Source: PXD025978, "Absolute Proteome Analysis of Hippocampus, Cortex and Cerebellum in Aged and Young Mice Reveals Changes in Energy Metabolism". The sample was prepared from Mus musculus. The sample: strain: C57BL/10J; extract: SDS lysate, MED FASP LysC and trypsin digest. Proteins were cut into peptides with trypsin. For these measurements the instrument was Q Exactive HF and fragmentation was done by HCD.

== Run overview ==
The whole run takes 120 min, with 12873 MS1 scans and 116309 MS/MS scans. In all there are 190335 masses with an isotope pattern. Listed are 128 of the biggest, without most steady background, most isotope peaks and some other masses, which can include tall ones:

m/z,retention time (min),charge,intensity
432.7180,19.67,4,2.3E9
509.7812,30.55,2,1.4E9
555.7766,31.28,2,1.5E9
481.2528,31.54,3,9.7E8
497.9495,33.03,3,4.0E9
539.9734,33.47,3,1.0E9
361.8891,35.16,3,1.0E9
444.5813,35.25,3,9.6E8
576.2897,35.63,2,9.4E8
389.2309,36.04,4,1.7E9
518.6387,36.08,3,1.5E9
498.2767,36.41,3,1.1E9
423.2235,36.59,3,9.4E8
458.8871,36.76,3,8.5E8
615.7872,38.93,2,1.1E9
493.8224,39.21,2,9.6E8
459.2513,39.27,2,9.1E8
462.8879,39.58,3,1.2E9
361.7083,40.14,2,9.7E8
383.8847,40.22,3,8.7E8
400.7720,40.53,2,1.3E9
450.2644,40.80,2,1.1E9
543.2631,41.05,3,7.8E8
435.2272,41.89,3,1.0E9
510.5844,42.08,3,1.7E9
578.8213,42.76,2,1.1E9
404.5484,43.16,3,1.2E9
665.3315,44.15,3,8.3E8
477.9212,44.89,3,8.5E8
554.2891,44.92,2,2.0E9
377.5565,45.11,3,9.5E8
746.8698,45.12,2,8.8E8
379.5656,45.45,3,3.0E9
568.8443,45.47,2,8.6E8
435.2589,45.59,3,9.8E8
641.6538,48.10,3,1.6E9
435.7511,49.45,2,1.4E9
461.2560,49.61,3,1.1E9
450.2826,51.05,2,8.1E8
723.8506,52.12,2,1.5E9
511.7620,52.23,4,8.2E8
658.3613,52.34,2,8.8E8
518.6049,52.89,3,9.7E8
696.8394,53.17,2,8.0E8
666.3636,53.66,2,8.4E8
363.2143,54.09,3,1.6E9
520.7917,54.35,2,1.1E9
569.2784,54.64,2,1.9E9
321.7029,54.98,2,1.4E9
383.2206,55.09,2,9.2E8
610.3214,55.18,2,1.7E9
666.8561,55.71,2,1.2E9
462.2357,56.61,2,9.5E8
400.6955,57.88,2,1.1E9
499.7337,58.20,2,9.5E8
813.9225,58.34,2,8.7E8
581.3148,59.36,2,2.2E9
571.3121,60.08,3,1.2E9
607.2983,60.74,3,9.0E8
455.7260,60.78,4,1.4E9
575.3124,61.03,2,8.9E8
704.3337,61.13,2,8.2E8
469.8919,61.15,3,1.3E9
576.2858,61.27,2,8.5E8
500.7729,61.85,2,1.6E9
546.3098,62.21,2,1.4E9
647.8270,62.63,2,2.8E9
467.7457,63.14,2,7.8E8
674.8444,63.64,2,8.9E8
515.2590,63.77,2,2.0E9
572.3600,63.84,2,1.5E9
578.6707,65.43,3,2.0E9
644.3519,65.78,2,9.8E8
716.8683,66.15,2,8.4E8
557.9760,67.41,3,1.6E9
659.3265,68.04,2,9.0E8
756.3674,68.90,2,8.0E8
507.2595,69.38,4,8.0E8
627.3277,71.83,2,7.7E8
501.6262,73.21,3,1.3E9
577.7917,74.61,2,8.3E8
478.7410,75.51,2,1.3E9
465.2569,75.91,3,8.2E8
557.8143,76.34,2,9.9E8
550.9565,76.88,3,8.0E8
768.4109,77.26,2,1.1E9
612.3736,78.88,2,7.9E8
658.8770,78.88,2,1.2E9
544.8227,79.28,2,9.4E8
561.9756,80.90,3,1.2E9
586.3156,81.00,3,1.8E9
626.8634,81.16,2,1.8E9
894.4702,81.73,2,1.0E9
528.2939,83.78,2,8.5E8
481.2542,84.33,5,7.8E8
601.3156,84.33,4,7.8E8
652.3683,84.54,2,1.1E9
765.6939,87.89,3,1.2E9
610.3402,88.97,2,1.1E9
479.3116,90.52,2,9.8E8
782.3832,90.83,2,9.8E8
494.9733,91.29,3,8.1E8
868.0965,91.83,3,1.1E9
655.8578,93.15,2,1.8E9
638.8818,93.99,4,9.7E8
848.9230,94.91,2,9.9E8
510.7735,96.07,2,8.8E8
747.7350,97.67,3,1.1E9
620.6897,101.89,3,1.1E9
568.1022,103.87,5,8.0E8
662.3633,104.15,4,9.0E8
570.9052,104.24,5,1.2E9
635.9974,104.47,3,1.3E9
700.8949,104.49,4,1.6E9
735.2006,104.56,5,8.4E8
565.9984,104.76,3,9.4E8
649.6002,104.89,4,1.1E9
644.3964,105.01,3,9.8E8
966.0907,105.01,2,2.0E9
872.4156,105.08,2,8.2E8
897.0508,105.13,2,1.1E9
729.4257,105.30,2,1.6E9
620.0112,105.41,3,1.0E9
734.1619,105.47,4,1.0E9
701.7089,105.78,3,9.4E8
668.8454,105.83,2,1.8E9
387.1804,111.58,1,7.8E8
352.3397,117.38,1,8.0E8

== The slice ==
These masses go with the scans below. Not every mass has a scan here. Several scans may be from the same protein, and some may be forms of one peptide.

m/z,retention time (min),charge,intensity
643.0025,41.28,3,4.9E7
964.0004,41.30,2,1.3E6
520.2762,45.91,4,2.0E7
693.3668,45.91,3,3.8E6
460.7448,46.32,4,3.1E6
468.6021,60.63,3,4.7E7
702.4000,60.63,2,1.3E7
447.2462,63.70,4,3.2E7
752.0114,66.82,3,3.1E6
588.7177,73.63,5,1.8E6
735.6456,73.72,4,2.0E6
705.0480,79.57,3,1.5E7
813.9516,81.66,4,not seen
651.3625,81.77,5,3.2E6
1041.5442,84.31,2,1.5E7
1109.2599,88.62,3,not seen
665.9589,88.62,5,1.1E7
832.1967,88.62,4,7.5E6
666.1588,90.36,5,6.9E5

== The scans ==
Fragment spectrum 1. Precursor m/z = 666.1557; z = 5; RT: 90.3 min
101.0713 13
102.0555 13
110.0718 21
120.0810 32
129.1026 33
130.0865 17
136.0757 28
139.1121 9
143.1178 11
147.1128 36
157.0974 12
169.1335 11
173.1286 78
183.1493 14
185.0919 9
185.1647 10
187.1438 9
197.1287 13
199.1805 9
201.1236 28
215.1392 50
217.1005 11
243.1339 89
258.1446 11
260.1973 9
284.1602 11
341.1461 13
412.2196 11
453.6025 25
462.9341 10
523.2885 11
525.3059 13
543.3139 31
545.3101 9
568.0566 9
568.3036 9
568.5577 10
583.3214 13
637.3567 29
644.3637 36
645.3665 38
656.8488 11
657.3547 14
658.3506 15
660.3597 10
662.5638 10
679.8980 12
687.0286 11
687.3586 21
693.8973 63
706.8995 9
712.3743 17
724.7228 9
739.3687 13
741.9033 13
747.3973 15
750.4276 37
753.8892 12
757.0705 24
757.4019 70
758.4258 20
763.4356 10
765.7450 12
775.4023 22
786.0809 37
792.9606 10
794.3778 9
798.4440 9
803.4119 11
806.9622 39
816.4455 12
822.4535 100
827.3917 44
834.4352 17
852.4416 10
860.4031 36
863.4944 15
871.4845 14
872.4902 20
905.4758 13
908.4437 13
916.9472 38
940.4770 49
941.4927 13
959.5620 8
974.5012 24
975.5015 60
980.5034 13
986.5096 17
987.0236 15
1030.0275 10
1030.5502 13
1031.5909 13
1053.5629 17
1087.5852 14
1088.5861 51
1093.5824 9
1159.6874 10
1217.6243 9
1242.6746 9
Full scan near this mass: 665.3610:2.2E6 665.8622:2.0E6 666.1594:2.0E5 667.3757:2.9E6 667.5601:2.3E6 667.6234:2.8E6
Proposed peptide: SPQVLYSPVSPLSPHRLLDTSFASSERLN(deam)K
Estimated probability: 85%
From: Protein bassoon (Bsn, O88737)
Ion assignments: 101.0713 imm. Q; 102.0555 imm. E; 110.0718 imm. H; 120.0810 imm. F; 129.1026 y1-H2O; 130.0865 y1-NH3; 136.0757 imm. Y; 147.1128 y1; 157.0974 a2; 185.0919 b2; 284.1602 int SPV; 412.2196 b4; 525.3059 b5; 660.3597 y5; 662.5638 prec-H2O(5+); 687.0286 y18(3+); 687.3586 y18(3+) 13C; 724.7228 y19(3+); 747.3973 y6; 757.0705 y20(3+); 757.4019 b7-H2O; 775.4023 b7; 786.0809 y21(3+); 834.4352 y7; 905.4758 y8; 986.5096 y17(2+); 1030.0275 y18(2+)

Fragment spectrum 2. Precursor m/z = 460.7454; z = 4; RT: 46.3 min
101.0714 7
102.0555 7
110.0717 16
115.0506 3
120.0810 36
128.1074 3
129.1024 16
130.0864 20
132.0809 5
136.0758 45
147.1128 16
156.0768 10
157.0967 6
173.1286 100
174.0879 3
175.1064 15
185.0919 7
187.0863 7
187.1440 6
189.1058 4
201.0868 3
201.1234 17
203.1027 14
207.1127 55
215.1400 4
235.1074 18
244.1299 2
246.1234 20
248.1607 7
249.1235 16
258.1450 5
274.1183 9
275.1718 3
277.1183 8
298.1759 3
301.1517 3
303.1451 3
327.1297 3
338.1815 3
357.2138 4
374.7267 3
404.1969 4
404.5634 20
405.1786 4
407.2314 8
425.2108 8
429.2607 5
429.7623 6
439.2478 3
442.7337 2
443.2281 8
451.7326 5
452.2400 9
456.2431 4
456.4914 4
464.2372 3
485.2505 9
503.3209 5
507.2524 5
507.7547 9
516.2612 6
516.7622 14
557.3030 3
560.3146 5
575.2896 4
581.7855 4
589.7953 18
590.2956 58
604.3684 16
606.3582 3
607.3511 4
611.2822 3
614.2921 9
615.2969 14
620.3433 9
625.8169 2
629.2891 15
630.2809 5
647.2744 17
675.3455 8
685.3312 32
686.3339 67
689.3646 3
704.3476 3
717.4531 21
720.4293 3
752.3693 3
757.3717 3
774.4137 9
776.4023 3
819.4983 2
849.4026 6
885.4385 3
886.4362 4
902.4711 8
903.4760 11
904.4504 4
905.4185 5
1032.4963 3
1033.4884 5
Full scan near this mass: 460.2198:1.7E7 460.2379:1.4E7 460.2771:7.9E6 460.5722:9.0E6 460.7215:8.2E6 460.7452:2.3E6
Proposed peptide: ELDRDLRLVEHESTK
Estimated probability: 90%
From: Protein bassoon (Bsn, O88737)
Ion assignments: 102.0555 a1; 110.0717 imm. H; 129.1024 y1-H2O; 130.0864 y1-NH3; 147.1128 y1; 215.1400 a2; 248.1607 y2; 249.1235 b4-NH3(2+); 301.1517 y5(2+); 404.5634 y10(3+); 456.2431 prec-H2O(4+); 456.4914 prec-NH3(4+); 464.2372 y4; 611.2822 b5-H2O; 620.3433 b10(2+); 629.2891 b5
Probably mixed in: SLFEQVDREQK (3+, m/z 460.24): 201.1234 b2; 275.1718 y2; 560.3146 y4; 675.3455 y5; 774.4137 y6; 902.4711 y7

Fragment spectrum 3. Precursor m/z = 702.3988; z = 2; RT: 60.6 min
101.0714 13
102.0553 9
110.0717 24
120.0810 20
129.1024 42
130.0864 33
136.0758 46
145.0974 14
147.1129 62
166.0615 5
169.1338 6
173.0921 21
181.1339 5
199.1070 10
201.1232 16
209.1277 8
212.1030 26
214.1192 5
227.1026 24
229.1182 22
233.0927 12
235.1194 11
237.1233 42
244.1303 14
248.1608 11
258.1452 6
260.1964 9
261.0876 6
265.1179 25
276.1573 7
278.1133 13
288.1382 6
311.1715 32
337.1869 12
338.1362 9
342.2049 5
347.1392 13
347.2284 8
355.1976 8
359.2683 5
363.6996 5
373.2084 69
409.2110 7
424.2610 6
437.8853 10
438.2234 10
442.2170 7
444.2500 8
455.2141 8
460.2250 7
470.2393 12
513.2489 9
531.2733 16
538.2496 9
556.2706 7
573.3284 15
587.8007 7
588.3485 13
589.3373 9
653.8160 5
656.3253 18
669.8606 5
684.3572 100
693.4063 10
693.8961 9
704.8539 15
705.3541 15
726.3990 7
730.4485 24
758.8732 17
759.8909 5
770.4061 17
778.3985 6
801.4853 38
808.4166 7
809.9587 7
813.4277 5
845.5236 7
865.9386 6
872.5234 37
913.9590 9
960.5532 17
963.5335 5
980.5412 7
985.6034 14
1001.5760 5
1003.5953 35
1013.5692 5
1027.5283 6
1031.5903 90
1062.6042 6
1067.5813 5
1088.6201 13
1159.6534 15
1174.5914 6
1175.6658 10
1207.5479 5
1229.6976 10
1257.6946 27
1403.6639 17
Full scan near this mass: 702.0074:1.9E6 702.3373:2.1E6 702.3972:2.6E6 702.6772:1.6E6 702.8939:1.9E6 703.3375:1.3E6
Proposed peptide: VEIVRYISAPEK
Estimated probability: 99%
From: Protein bassoon (Bsn, O88737)
Ion assignments: 102.0553 imm. E; 129.1024 y1-H2O; 130.0864 y1-NH3; 136.0758 imm. Y; 147.1129 y1; 201.1232 a2; 229.1182 b2; 258.1452 y2-H2O; 276.1573 y2; 342.2049 b3; 355.1976 y3-H2O; 373.2084 y3; 444.2500 y4; 531.2733 y5; 588.3485 y10(2+); 693.4063 prec-H2O(2+); 693.8961 prec-NH3(2+); 960.5532 b8; 963.5335 y8; 1003.5953 a9; 1013.5692 b9-H2O; 1031.5903 b9; 1062.6042 y9; 1175.6658 y10; 1229.6976 a11; 1257.6946 b11

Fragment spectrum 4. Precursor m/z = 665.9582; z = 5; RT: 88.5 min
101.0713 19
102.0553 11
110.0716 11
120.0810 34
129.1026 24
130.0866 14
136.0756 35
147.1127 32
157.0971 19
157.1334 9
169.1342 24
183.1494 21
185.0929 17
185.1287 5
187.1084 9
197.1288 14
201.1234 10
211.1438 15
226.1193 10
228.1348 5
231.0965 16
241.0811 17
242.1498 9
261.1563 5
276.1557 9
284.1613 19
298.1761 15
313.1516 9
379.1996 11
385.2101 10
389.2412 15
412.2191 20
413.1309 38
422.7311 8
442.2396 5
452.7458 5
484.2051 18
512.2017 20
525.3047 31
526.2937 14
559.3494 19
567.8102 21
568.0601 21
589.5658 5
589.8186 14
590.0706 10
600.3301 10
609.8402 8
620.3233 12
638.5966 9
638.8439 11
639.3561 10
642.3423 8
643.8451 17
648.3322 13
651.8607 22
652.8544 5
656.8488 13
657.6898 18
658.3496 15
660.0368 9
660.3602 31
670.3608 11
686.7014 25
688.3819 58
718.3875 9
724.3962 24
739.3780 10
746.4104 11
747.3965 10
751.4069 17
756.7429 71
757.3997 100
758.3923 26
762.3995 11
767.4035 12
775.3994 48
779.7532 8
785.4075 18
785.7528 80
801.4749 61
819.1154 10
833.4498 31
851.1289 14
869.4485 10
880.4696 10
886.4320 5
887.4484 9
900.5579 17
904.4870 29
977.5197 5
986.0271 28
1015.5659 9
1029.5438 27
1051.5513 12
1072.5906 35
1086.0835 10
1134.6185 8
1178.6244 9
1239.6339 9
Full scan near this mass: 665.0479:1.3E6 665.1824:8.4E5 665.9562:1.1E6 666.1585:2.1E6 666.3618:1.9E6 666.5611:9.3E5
Compared with scan 1, the neutral mass is about 0.99 Da lighter. Shared peaks include scan 1's b2, b4, b5, b7 and y1. Moved by the same mass, divided by the ion's charge: scan 1's y6 to 746.4104, y7 to 833.4498, y8 to 904.4870, y17(2+) to 986.0271, y18(2+) to 1029.5438.
Proposed peptide: SPQVLYSPVSPLSPHRLLDTSFASSERLNK
Estimated probability: 99%
From: Protein bassoon (Bsn, O88737)
Ion assignments: 101.0713 imm. Q; 102.0553 imm. E; 110.0716 imm. H; 120.0810 imm. F; 129.1026 y1-H2O; 130.0866 y1-NH3; 136.0756 imm. Y; 147.1127 y1; 157.0971 a2; 169.1342 int PV-CO; 183.1494 int PL-CO; 185.0929 b2; 187.1084 int VS; 197.1288 int PV; 201.1234 int LS; 211.1438 int PL; 226.1193 int PQ; 228.1348 int QV; 261.1563 y2; 284.1613 int SPV; 298.1761 int SPL; 313.1516 b3; 385.2101 int SPLS; 412.2191 b4; 452.7458 y8(2+); 525.3047 b5; 620.3233 y11(2+); 657.6898 y17(3+); 670.3608 b6-H2O; 686.7014 y18(3+); 724.3962 y19(3+); 746.4104 y6; 756.7429 y20(3+); 775.3994 b7; 785.7528 y21(3+); 833.4498 y7; 851.1289 y23(3+); 904.4870 y8; 977.5197 y17-NH3(2+); 986.0271 y17(2+); 1029.5438 y18(2+); 1051.5513 y9; 1086.0835 y19(2+); 1134.6185 y20(2+); 1239.6339 y11
Probably mixed in: EEGDVLEAVLEK (2+, m/z 665.84): 276.1557 y2; 389.2412 y3; 559.3494 y5; 801.4749 y7; 1015.5659 y9; 1072.5906 y10

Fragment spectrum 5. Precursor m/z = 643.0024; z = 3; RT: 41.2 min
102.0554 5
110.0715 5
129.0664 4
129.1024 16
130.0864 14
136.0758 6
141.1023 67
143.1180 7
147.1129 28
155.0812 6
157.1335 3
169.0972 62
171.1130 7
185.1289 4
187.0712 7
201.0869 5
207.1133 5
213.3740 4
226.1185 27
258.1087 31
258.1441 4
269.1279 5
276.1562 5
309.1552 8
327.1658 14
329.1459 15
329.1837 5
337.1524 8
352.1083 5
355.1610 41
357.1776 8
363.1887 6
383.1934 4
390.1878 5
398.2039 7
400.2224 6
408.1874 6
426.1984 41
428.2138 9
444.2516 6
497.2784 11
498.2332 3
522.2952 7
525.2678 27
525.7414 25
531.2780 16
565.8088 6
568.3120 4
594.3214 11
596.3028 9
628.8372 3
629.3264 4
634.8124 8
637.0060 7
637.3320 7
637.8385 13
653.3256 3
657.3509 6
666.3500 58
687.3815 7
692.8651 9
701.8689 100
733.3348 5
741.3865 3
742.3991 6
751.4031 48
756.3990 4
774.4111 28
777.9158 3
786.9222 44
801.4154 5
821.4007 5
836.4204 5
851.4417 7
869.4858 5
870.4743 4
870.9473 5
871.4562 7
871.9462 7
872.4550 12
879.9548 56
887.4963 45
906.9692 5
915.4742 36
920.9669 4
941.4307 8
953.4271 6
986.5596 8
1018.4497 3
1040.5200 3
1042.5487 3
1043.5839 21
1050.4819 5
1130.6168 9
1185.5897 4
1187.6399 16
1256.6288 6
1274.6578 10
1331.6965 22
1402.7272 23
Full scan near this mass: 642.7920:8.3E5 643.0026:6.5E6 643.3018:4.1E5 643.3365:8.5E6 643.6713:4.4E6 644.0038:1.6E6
Proposed peptide: PAGEAVAGSGSGVLSRPASEK
Estimated probability: 99%
From: Protein bassoon (Bsn, O88737)
Ion assignments: 102.0554 imm. E; 129.0664 int AG; 129.1024 y1-H2O; 130.0864 y1-NH3; 141.1023 a2; 143.1180 int AV-CO; 147.1129 y1; 169.0972 b2; 171.1130 int AV; 187.0712 int GE; 201.0869 int EA; 226.1185 b3; 258.1087 int AGE; 258.1441 y2-H2O; 276.1562 y2; 327.1658 a4; 329.1459 int AGEA; 337.1524 b4-H2O; 355.1610 b4; 357.1776 int GEAV; 363.1887 y3; 398.2039 a5; 408.1874 b5-H2O; 426.1984 b5; 444.2516 y8(2+); 522.2952 y10(2+); 525.2678 b6; 531.2780 y5; 565.8088 y11(2+); 568.3120 a7; 594.3214 y12(2+); 596.3028 b7; 628.8372 y13-H2O(2+); 629.3264 y13-NH3(2+); 637.3320 prec-NH3(3+); 637.8385 y13(2+); 653.3256 b8; 657.3509 y14-H2O(2+); 666.3500 y14(2+); 687.3815 y6; 692.8651 y15-H2O(2+); 701.8689 y15(2+); 742.3991 y16-H2O(2+); 751.4031 y16(2+); 756.3990 y7-H2O; 774.4111 y7; 777.9158 y17-H2O(2+); 786.9222 y17(2+); 851.4417 y18(2+); 869.4858 y8-H2O; 870.4743 y8-NH3; 870.9473 y19-H2O(2+); 871.4562 y19-H2O(2+) 13C; 879.9548 y19(2+); 887.4963 y8; 915.4742 y20(2+); 941.4307 b12; 986.5596 y9; 1043.5839 y10; 1130.6168 y11; 1187.6399 y12; 1331.6965 y14; 1402.7272 y15

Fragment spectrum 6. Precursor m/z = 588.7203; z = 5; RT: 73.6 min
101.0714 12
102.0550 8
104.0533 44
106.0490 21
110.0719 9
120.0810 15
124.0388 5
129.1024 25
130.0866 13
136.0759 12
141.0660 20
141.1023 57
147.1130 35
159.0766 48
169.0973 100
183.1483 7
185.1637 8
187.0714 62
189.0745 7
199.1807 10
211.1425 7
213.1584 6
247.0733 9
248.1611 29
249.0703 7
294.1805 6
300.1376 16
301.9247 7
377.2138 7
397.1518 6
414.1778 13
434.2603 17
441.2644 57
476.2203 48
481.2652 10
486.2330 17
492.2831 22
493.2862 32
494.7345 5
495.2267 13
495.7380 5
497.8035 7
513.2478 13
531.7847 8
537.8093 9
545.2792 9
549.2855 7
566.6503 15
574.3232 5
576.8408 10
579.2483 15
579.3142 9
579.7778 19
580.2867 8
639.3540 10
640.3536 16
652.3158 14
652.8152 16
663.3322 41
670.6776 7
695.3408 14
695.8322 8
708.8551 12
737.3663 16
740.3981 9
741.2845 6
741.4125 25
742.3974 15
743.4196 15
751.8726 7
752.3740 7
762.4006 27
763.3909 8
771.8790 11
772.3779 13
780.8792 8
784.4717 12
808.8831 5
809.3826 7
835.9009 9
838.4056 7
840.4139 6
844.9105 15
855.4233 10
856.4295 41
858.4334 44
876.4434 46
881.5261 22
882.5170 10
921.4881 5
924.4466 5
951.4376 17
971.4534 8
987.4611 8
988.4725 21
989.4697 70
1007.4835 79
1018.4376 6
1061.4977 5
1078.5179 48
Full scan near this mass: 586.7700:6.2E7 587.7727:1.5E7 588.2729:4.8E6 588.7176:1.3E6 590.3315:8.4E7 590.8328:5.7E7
Proposed peptide: ERFSLYQHQGGLGSQVSALPPN(deam)GLVRK
Estimated probability: 75%
From: Protein bassoon (Bsn, O88737), if the peptide is right
Ion assignments: 101.0714 imm. Q; 102.0550 a1; 110.0719 imm. H; 120.0810 imm. F; 129.1024 y1-H2O; 130.0866 y1-NH3; 136.0759 imm. Y; 147.1130 y1; 441.2644 y8(2+); 497.8035 y9(2+); 576.8408 y11(2+); 652.3158 b11(2+); 652.8152 b11(2+) 13C; 708.8551 b12(2+); 737.3663 b13(2+); 771.8790 b14-H2O(2+); 772.3779 b14-NH3(2+); 780.8792 b14(2+); 784.4717 y7; 835.9009 b15-H2O(2+); 844.9105 b15(2+); 881.5261 y8; 924.4466 b7; 1061.4977 b8

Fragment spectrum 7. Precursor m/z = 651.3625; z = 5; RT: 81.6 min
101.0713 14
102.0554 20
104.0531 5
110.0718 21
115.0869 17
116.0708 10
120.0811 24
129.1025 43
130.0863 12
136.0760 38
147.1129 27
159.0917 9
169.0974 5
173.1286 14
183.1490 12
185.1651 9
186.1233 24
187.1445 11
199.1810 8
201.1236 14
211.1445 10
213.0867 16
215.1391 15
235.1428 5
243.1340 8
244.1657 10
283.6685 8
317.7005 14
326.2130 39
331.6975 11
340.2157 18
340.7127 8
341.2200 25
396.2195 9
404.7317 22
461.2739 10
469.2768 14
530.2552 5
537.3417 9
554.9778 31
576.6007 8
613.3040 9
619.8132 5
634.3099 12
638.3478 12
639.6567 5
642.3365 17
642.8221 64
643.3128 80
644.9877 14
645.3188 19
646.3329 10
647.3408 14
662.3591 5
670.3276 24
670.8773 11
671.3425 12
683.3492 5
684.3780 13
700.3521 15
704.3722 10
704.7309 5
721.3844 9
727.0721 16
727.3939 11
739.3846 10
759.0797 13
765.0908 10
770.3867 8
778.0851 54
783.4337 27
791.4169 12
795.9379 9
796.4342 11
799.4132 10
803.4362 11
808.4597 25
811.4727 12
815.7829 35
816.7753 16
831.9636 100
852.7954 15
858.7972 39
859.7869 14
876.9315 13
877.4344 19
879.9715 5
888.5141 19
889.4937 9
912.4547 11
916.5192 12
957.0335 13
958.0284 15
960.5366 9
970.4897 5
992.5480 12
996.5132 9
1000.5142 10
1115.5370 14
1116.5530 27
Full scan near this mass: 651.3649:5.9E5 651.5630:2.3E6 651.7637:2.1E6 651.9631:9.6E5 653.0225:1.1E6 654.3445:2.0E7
Proposed peptide: KKPDPLEIGYQAHLPPESLSQLVSRQPPK
Estimated probability: 99%
From: Protein bassoon (Bsn, O88737)
Ion assignments: 101.0713 imm. Q; 102.0554 imm. E; 110.0718 imm. H; 129.1025 b2(2+); 130.0863 y1-NH3; 136.0760 imm. Y; 147.1129 y1; 173.1286 int SL-CO; 183.1490 int PL-CO; 201.1236 int SL; 211.1445 int PL; 213.0867 int PD; 215.1391 int LE-CO; 235.1428 b4(2+); 243.1340 int LE; 244.1657 y2; 283.6685 b5(2+); 331.6975 b6-NH3(2+); 340.2157 b6(2+); 341.2200 y3; 396.2195 b7-NH3(2+); 404.7317 b7(2+); 461.2739 b8(2+); 469.2768 b4; 554.9778 y15(3+); 662.3591 b12-NH3(2+); 704.7309 y19(3+); 739.3846 b13(2+); 759.0797 y20(3+); 778.0851 y21(3+); 783.4337 y14(2+); 795.9379 b14(2+); 796.4342 b14(2+) 13C; 808.4597 b7; 811.4727 y7; 815.7829 y22(3+); 831.9636 y15(2+); 858.7972 y23(3+); 888.5141 y16(2+); 957.0335 y17(2+); 992.5480 y18(2+)

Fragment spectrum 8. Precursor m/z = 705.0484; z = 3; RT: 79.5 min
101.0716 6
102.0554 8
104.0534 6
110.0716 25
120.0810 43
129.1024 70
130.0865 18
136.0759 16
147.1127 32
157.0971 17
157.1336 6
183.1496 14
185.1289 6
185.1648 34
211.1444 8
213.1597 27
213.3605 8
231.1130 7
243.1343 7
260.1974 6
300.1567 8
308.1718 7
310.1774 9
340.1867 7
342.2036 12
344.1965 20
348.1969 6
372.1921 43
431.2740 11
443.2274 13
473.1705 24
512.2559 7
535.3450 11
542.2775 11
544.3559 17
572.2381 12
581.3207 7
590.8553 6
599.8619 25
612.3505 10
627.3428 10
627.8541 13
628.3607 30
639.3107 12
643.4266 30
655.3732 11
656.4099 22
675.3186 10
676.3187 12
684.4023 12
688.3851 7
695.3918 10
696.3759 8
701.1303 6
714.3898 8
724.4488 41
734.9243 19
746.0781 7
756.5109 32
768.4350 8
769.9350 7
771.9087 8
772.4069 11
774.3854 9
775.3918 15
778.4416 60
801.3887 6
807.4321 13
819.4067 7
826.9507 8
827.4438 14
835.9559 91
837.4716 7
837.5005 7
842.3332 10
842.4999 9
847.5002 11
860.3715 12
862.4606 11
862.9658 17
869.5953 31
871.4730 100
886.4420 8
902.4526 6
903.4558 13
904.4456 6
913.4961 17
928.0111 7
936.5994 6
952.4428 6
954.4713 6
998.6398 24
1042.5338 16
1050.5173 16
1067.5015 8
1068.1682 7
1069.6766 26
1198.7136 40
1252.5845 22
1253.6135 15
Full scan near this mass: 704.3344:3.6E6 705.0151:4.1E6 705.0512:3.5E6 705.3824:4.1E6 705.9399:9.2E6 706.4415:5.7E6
Proposed peptide: (pyro)-QFIADSTLRQQTLPRPMK
Estimated probability: 99%
From: Protein bassoon (Bsn, O88737)
Ion assignments: 101.0716 imm. Q; 104.0534 imm. M; 120.0810 imm. F; 129.1024 y1-H2O; 130.0865 y1-NH3; 147.1127 y1; 231.1130 a2; 300.1567 int IAD; 344.1965 a3; 372.1921 b3; 443.2274 b4; 581.3207 y15(3+); 627.8541 y10(2+); 628.3607 y5; 684.4023 y11(2+); 734.9243 y12(2+); 769.9350 y13-NH3(2+); 778.4416 y13(2+); 826.9507 y14-H2O(2+); 827.4438 y14-NH3(2+); 835.9559 y14(2+); 842.4999 y7; 862.4606 y15-H2O(2+); 862.9658 y15-NH3(2+); 871.4730 y15(2+); 928.0111 y16(2+)
Probably mixed in: VLEAELLVLRQK (2+, m/z 705.94): 213.1597 b2; 342.2036 b3; 431.2740 y3; 544.3559 y4; 643.4266 y5; 756.5109 y6; 869.5953 y7; 998.6398 y8; 1069.6766 y9; 1198.7136 y10

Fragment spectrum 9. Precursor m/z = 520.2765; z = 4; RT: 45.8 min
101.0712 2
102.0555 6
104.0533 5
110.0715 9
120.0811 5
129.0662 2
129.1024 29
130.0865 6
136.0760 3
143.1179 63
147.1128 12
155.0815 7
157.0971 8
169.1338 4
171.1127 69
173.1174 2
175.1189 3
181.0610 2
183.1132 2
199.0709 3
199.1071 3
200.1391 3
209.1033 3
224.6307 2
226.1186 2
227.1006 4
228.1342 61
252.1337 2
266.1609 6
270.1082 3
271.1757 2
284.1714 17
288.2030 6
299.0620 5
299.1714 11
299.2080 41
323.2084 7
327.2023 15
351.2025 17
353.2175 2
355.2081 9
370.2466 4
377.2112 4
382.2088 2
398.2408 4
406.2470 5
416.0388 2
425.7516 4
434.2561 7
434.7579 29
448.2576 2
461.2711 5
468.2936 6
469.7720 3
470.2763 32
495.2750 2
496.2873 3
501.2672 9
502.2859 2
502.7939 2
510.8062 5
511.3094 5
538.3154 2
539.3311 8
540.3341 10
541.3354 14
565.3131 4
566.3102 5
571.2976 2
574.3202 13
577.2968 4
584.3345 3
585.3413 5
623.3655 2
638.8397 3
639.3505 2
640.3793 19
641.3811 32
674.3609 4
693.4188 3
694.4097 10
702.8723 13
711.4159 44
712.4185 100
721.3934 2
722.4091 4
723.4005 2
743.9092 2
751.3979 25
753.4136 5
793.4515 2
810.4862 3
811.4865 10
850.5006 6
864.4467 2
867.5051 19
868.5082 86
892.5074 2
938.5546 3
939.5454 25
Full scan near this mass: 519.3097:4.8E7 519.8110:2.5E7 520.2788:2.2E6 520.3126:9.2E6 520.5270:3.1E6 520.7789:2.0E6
Proposed peptide: PGPVPEPGAEPHRATPAELR
Estimated probability: 99%
From: Protein bassoon (Bsn, O88737)
Ion assignments: 102.0555 imm. E; 110.0715 imm. H; 155.0815 b2; 175.1189 y1; 252.1337 b3; 271.1757 y2-NH3; 288.2030 y2; 323.2084 a4; 351.2025 b4; 448.2576 b5; 470.2763 y4-H2O; 501.2672 y14(3+); 565.3131 y10-H2O(2+); 574.3202 y10(2+); 577.2968 b6; 585.3413 y5; 638.8397 y11(2+); 702.8723 y13(2+); 751.3979 y14(2+); 864.4467 y16(2+)

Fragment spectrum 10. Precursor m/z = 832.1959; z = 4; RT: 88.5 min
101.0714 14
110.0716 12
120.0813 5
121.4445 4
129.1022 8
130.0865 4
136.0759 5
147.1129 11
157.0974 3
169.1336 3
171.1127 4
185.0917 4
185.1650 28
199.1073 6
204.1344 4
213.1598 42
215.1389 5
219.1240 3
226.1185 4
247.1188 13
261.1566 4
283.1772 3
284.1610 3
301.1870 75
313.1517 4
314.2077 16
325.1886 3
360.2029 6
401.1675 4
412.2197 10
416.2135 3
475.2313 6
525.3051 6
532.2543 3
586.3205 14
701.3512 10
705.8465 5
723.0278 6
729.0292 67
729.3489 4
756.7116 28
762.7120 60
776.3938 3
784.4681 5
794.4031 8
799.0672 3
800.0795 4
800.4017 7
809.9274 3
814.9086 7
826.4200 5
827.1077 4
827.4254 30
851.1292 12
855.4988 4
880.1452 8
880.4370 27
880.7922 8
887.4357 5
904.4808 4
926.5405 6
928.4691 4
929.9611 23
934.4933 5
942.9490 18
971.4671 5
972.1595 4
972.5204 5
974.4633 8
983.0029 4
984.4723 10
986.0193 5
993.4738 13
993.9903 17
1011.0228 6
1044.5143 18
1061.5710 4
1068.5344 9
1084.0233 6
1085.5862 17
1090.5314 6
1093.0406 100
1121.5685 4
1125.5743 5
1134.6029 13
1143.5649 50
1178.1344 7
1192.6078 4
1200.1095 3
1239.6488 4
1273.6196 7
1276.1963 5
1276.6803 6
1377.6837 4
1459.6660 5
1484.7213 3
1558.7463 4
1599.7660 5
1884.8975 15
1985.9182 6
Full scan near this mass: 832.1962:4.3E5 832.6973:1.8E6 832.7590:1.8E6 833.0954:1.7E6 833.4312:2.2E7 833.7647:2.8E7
The same neutral mass as scan 4, at another charge and at about the same time. The peaks in common include scan 4's b5, y1, y2, y8, y11, y17(2+), y20(2+) and y23(3+).
Proposed peptide: SPQVLYSPVSPLSPHRLLDTSFASSERLNK
Estimated probability: 90%
From: Protein bassoon (Bsn, O88737)
Ion assignments: 101.0714 imm. Q; 110.0716 imm. H; 120.0813 imm. F; 129.1022 y1-H2O; 130.0865 y1-NH3; 136.0759 imm. Y; 147.1129 y1; 157.0974 a2; 185.0917 b2; 261.1566 y2; 313.1517 b3; 412.2197 b4; 525.3051 b5; 851.1292 y23(3+); 880.1452 y24(3+); 904.4808 y8; 934.4933 y25(3+); 986.0193 y17(2+); 1085.5862 b20-H2O(2+); 1121.5685 y10-NH3; 1134.6029 y20(2+); 1178.1344 y21(2+); 1239.6488 y11; 1276.1963 y23(2+)

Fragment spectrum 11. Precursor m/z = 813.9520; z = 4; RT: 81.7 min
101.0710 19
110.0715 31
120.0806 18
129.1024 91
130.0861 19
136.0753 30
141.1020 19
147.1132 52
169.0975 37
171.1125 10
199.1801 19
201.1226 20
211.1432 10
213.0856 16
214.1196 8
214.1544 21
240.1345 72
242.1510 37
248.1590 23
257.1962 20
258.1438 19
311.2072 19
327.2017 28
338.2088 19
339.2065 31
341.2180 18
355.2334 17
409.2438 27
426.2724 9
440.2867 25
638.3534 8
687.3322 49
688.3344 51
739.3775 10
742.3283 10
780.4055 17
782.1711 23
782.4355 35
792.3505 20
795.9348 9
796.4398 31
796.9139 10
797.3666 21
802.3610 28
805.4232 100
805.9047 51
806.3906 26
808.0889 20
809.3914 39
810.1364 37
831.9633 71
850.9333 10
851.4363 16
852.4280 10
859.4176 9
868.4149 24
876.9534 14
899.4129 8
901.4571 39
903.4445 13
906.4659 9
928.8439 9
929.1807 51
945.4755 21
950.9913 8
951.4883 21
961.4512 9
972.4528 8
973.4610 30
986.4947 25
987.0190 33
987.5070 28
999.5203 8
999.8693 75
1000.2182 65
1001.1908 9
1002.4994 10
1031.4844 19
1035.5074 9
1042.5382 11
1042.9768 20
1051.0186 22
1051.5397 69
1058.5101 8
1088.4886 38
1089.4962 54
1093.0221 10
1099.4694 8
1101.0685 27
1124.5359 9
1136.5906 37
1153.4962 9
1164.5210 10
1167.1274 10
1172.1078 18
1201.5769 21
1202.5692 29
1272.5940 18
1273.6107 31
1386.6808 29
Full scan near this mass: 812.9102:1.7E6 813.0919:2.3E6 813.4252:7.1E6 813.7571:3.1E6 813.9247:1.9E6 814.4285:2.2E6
The same neutral mass as scan 7, in a different charge state and at about the same time. Recurring here: that scan's b2(2+), b14(2+), y1, y3 and y15(2+).
Proposed peptide: KKPDPLEIGYQAHLPPESLSQLVSRQPPK
Estimated probability: 90%
From: Protein bassoon (Bsn, O88737)
Ion assignments: 101.0710 imm. Q; 110.0715 imm. H; 129.1024 b2(2+); 130.0861 y1-NH3; 136.0753 imm. Y; 147.1132 y1; 171.1125 y3(2+); 257.1962 b2; 341.2180 y3; 638.3534 y17(3+); 795.9348 b14(2+); 831.9633 y15(2+); 928.8439 b25(3+); 999.5203 y27(3+); 1101.0685 b20(2+)

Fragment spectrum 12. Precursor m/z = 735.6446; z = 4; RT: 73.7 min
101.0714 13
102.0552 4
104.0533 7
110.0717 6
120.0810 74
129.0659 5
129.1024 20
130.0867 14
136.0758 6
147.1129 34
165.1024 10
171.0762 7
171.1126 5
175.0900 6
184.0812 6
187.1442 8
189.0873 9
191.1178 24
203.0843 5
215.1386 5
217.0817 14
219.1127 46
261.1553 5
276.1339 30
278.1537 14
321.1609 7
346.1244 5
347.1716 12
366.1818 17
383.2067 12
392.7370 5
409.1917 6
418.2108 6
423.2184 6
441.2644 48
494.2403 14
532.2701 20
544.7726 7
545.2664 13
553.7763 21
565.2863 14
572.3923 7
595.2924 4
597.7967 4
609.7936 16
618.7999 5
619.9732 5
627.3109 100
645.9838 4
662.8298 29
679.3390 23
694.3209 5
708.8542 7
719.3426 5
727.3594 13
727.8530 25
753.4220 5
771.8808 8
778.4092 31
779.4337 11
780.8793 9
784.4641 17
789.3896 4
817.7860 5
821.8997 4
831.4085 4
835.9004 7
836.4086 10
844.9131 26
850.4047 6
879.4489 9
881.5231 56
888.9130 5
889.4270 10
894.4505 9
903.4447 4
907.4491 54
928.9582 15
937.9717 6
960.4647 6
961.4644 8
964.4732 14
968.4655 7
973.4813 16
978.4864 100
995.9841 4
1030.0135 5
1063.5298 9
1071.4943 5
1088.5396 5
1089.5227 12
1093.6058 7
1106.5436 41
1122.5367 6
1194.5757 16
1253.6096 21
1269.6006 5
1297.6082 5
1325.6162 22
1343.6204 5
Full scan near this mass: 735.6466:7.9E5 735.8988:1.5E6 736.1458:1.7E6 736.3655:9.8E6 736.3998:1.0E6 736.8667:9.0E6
Proposed peptide: ERFSLYQHQGGLGSQVSALPPN(deam)GLVRK
Estimated probability: 85%
From: Protein bassoon (Bsn, O88737)
Ion assignments: 101.0714 imm. Q; 102.0552 a1; 110.0717 imm. H; 120.0810 imm. F; 129.1024 y1-H2O; 130.0867 y1-NH3; 136.0758 imm. Y; 147.1129 y1; 392.7370 y7(2+); 441.2644 y8(2+); 572.3923 y5; 595.2924 b9(2+); 708.8542 b12(2+); 753.4220 y15-H2O(2+); 771.8808 b14-H2O(2+); 780.8793 b14(2+); 784.4641 y7; 835.9004 b15-H2O(2+); 836.4086 b15-NH3(2+); 844.9131 b15(2+); 881.5231 y8; 894.4505 b16(2+); 928.9582 b17-H2O(2+); 937.9717 b17(2+); 964.4732 b18-H2O(2+); 973.4813 b18(2+); 1030.0135 b19(2+)

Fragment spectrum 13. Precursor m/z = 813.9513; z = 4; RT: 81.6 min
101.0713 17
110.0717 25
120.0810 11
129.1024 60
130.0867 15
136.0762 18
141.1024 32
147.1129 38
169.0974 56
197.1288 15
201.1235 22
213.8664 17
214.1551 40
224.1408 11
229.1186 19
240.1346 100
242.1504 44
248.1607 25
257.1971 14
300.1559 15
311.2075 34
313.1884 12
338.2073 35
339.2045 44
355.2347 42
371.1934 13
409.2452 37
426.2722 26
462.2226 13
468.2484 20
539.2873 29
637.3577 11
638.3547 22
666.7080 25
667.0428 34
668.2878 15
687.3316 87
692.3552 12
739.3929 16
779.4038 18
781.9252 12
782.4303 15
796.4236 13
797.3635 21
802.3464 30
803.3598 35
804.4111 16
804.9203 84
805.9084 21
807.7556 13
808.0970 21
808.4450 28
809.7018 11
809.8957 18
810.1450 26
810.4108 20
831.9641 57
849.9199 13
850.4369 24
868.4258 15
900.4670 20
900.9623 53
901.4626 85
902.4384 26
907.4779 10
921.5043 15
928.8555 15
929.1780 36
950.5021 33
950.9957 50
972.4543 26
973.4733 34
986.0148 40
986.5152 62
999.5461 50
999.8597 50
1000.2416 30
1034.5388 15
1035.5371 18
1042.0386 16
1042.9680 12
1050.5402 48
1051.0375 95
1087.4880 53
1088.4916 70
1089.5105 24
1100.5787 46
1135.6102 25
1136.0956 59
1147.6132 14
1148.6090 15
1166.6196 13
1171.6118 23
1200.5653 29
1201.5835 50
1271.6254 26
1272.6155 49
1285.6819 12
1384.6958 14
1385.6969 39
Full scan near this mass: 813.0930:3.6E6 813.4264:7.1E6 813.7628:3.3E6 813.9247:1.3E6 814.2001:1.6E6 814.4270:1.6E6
Same neutral mass as scan 7, in a different charge state and at about the same time. Shared peaks include that scan's b2(2+), b7, b13(2+), y1 and y15(2+).
Proposed peptide: KKPDPLEIGYQAHLPPESLSQLVSRQPPK
Estimated probability: 90%
From: Protein bassoon (Bsn, O88737)
Ion assignments: 101.0713 imm. Q; 110.0717 imm. H; 129.1024 b2(2+); 130.0867 y1-NH3; 136.0762 imm. Y; 147.1129 y1; 257.1971 b2; 313.1884 y5(2+); 638.3547 y17(3+); 739.3929 b13(2+); 781.9252 y28(4+); 808.4450 b7; 809.7018 prec-NH3(4+); 831.9641 y15(2+); 928.8555 b25(3+); 999.5461 y27(3+); 1166.6196 y21(2+)

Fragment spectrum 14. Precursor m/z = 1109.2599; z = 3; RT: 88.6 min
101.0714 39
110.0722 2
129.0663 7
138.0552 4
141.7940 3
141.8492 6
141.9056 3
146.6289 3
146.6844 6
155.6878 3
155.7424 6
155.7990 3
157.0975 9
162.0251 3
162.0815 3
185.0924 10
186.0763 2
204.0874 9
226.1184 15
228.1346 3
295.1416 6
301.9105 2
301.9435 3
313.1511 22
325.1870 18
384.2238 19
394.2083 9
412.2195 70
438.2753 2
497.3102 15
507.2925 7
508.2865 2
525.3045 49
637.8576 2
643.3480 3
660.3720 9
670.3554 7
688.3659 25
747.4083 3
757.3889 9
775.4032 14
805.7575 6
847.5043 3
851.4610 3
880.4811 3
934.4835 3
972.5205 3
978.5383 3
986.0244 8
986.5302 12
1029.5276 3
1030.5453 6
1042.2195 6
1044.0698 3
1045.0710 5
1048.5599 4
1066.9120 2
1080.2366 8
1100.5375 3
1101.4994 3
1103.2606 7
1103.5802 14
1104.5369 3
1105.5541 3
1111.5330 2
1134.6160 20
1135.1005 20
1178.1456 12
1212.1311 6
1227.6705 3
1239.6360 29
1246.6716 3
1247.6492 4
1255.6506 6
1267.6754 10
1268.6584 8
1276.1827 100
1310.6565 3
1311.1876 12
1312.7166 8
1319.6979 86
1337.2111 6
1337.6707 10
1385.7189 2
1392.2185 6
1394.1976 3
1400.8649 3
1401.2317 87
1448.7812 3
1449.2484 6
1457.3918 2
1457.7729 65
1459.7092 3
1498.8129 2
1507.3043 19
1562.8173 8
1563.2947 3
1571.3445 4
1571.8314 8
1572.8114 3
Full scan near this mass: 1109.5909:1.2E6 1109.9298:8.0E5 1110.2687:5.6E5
Same neutral mass as scan 4, in a different charge state and at about the same time. The peaks in common include scan 4's b3, b4, b5, b7, y11, y17(2+), y18(2+) and y20(2+).
Proposed peptide: SPQVLYSPVSPLSPHRLLDTSFASSERLNK
Estimated probability: 90%
From: Protein bassoon (Bsn, O88737)
Ion assignments: 101.0714 imm. Q; 110.0722 imm. H; 157.0975 a2; 185.0924 b2; 226.1184 int PQ; 228.1346 int QV; 295.1416 b3-H2O; 313.1511 b3; 325.1870 int PQV; 384.2238 a4; 394.2083 b4-H2O; 412.2195 b4; 438.2753 int PQVL; 497.3102 a5; 507.2925 b5-H2O; 508.2865 b5-NH3; 525.3045 b5; 660.3720 a6; 670.3554 b6-H2O; 688.3659 b6; 747.4083 a7; 757.3889 b7-H2O; 775.4032 b7; 986.0244 y17(2+); 986.5302 y17(2+) 13C; 1029.5276 y18(2+); 1044.0698 b19(2+); 1103.2606 prec-H2O(3+); 1103.5802 prec-NH3(3+); 1134.6160 y20(2+); 1178.1456 y21(2+); 1227.6705 y22(2+); 1239.6360 y11; 1267.6754 y23-NH3(2+); 1276.1827 y23(2+); 1311.1876 y24-NH3(2+); 1319.6979 y24(2+); 1392.2185 y25-H2O(2+); 1401.2317 y25(2+); 1448.7812 y26-H2O(2+); 1449.2484 y26-NH3(2+); 1457.7729 y26(2+); 1498.8129 y27-NH3(2+); 1507.3043 y27(2+); 1562.8173 y14-H2O; 1571.3445 y28(2+); 1571.8314 b15-H2O; 1572.8114 b15-NH3

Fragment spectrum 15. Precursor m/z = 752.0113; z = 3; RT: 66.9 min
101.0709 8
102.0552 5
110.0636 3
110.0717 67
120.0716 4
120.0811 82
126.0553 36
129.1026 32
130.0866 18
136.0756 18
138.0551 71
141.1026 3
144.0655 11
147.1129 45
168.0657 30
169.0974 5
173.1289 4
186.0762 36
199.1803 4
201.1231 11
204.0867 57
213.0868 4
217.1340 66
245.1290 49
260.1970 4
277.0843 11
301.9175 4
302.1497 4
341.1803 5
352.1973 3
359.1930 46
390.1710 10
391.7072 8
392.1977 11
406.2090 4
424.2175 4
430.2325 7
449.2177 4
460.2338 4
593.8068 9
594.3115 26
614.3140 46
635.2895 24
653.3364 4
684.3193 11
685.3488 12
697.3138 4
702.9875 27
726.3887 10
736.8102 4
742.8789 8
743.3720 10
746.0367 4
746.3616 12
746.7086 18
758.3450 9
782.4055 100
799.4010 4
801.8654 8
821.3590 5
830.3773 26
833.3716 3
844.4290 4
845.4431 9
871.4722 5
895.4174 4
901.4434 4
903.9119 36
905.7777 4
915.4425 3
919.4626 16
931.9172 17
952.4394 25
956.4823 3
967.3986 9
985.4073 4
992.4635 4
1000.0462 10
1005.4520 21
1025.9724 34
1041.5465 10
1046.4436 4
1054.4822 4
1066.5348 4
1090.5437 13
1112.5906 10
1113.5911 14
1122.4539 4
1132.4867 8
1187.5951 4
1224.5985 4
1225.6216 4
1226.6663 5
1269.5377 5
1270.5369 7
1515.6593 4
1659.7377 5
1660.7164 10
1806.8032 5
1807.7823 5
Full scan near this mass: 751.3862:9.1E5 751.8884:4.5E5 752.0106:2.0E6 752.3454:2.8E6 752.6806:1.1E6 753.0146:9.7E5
Proposed peptide: FPFGSSCTGTFHPAPSAPDK and O-linked sugar of composition HexNAc1 (+203.079 Da), position not fixed by the fragments
Estimated probability: 90%
From: Protein bassoon (Bsn, O88737)
Ion assignments: 110.0717 imm. H; 120.0811 imm. F; 129.1026 y1-H2O; 130.0866 y1-NH3; 138.0551 oxonium HexNAc fragment; 141.1026 int PA-CO; 144.0655 oxonium HexNAc fragment; 147.1129 y1; 168.0657 oxonium HexNAc-2H2O; 169.0974 int PA; 186.0762 oxonium HexNAc-H2O; 204.0867 oxonium HexNAc; 213.0868 int PD; 217.1340 a2; 245.1290 b2; 302.1497 int PFG; 341.1803 y3-H2O; 359.1930 y3; 391.7072 y8(2+); 392.1977 b3; 424.2175 int PAPSA; 430.2325 y4; 449.2177 b4; 460.2338 y9(2+); 614.3140 y6; 635.2895 y19(3+); 684.3193 Y0(3+); 685.3488 y7; 758.3450 y15(2+); 782.4055 y8; 801.8654 y16(2+); 821.3590 y17-H2O(2+); 830.3773 y17(2+); 895.4174 b18(2+); 901.4434 y9-H2O; 903.9119 y18(2+); 919.4626 y9; 952.4394 y19(2+); 967.3986 b10-H2O; 985.4073 b10; 1025.9724 Y0(2+); 1066.5348 y10; 1132.4867 b11; 1224.5985 y12; 1269.5377 b12; 1659.7377 y17; 1806.8032 y18

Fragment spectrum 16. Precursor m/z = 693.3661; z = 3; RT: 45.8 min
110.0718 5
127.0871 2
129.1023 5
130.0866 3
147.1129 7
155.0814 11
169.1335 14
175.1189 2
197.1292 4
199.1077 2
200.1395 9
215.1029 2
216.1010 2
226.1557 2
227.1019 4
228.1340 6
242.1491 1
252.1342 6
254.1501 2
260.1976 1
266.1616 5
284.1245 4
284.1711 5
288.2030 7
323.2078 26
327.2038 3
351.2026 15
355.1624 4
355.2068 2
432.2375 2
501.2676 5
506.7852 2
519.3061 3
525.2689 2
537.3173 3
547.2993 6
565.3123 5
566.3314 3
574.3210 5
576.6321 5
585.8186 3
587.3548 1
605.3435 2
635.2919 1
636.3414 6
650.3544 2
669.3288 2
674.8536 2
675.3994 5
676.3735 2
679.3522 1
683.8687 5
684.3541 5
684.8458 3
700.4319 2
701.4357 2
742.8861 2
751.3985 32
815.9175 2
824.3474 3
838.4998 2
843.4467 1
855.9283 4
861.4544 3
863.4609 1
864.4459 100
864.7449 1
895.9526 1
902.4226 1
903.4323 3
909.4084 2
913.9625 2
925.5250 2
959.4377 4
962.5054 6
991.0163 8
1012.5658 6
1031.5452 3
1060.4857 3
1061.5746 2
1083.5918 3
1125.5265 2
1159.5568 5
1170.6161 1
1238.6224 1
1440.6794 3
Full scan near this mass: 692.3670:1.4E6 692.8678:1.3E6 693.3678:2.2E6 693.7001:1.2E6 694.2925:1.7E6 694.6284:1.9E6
The same neutral mass as scan 9, in a different charge state and at about the same time. Shared peaks include that scan's b2, b3, b4, y1, y2, y10(2+), y14(2+) and y16(2+).
Proposed peptide: PGPVPEPGAEPHRATPAELR
Estimated probability: 90%
From: Protein bassoon (Bsn, O88737)
Ion assignments: 110.0718 imm. H; 127.0871 a2; 155.0814 b2; 169.1335 int PV-CO; 175.1189 y1; 197.1292 int PV; 199.1077 int TP; 227.1019 int PE; 252.1342 b3; 254.1501 int GPV; 284.1245 int EPG; 288.2030 y2; 323.2078 a4; 351.2026 b4; 355.1624 int EPGA; 565.3123 y10-H2O(2+); 574.3210 y10(2+); 742.8861 y14-NH3(2+); 751.3985 y14(2+); 815.9175 y15(2+); 855.9283 y16-NH3(2+); 864.4459 y16(2+); 895.9526 b18(2+); 962.5054 y18(2+); 991.0163 y19(2+)

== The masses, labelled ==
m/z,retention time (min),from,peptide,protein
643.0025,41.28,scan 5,PAGEAVAGSGSGVLSRPASEK,Bsn
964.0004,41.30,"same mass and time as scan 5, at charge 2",PAGEAVAGSGSGVLSRPASEK,Bsn
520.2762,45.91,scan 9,PGPVPEPGAEPHRATPAELR,Bsn
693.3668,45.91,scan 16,PGPVPEPGAEPHRATPAELR,Bsn
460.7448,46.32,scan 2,ELDRDLRLVEHESTK,Bsn
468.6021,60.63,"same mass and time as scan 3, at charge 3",VEIVRYISAPEK,Bsn
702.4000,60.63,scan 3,VEIVRYISAPEK,Bsn
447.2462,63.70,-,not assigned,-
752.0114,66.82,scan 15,"FPFGSSCTGTFHPAPSAPDK, carrying O-linked sugar of composition HexNAc1 (+203.079 Da) at an undetermined site",Bsn
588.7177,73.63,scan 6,ERFSLYQHQGGLGSQVSALPPN(deam)GLVRK (uncertain),"Bsn, if the peptide is right"
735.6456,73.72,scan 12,ERFSLYQHQGGLGSQVSALPPN(deam)GLVRK,Bsn
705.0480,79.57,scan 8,(pyro)-QFIADSTLRQQTLPRPMK,Bsn
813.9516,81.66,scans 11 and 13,KKPDPLEIGYQAHLPPESLSQLVSRQPPK,Bsn
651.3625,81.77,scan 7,KKPDPLEIGYQAHLPPESLSQLVSRQPPK,Bsn
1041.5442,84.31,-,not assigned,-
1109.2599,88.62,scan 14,SPQVLYSPVSPLSPHRLLDTSFASSERLNK,Bsn
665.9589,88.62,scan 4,SPQVLYSPVSPLSPHRLLDTSFASSERLNK,Bsn
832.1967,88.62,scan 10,SPQVLYSPVSPLSPHRLLDTSFASSERLNK,Bsn
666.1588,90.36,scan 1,SPQVLYSPVSPLSPHRLLDTSFASSERLN(deam)K,Bsn

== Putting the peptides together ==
- Scans 1, 2, 3, 4, 5, 7, 8, 9, 10, 11, 12, 13, 14, 15 and 16: 9 peptides of Protein bassoon (Bsn, O88737). These scans cover residues 1836-1855, 1912-1931, 2344-2364, 2707-2718, 2770-2828, 2836-2853, 2875-2901 and 2952-2966 of its 3942 residues. Scan 6 may belong here too.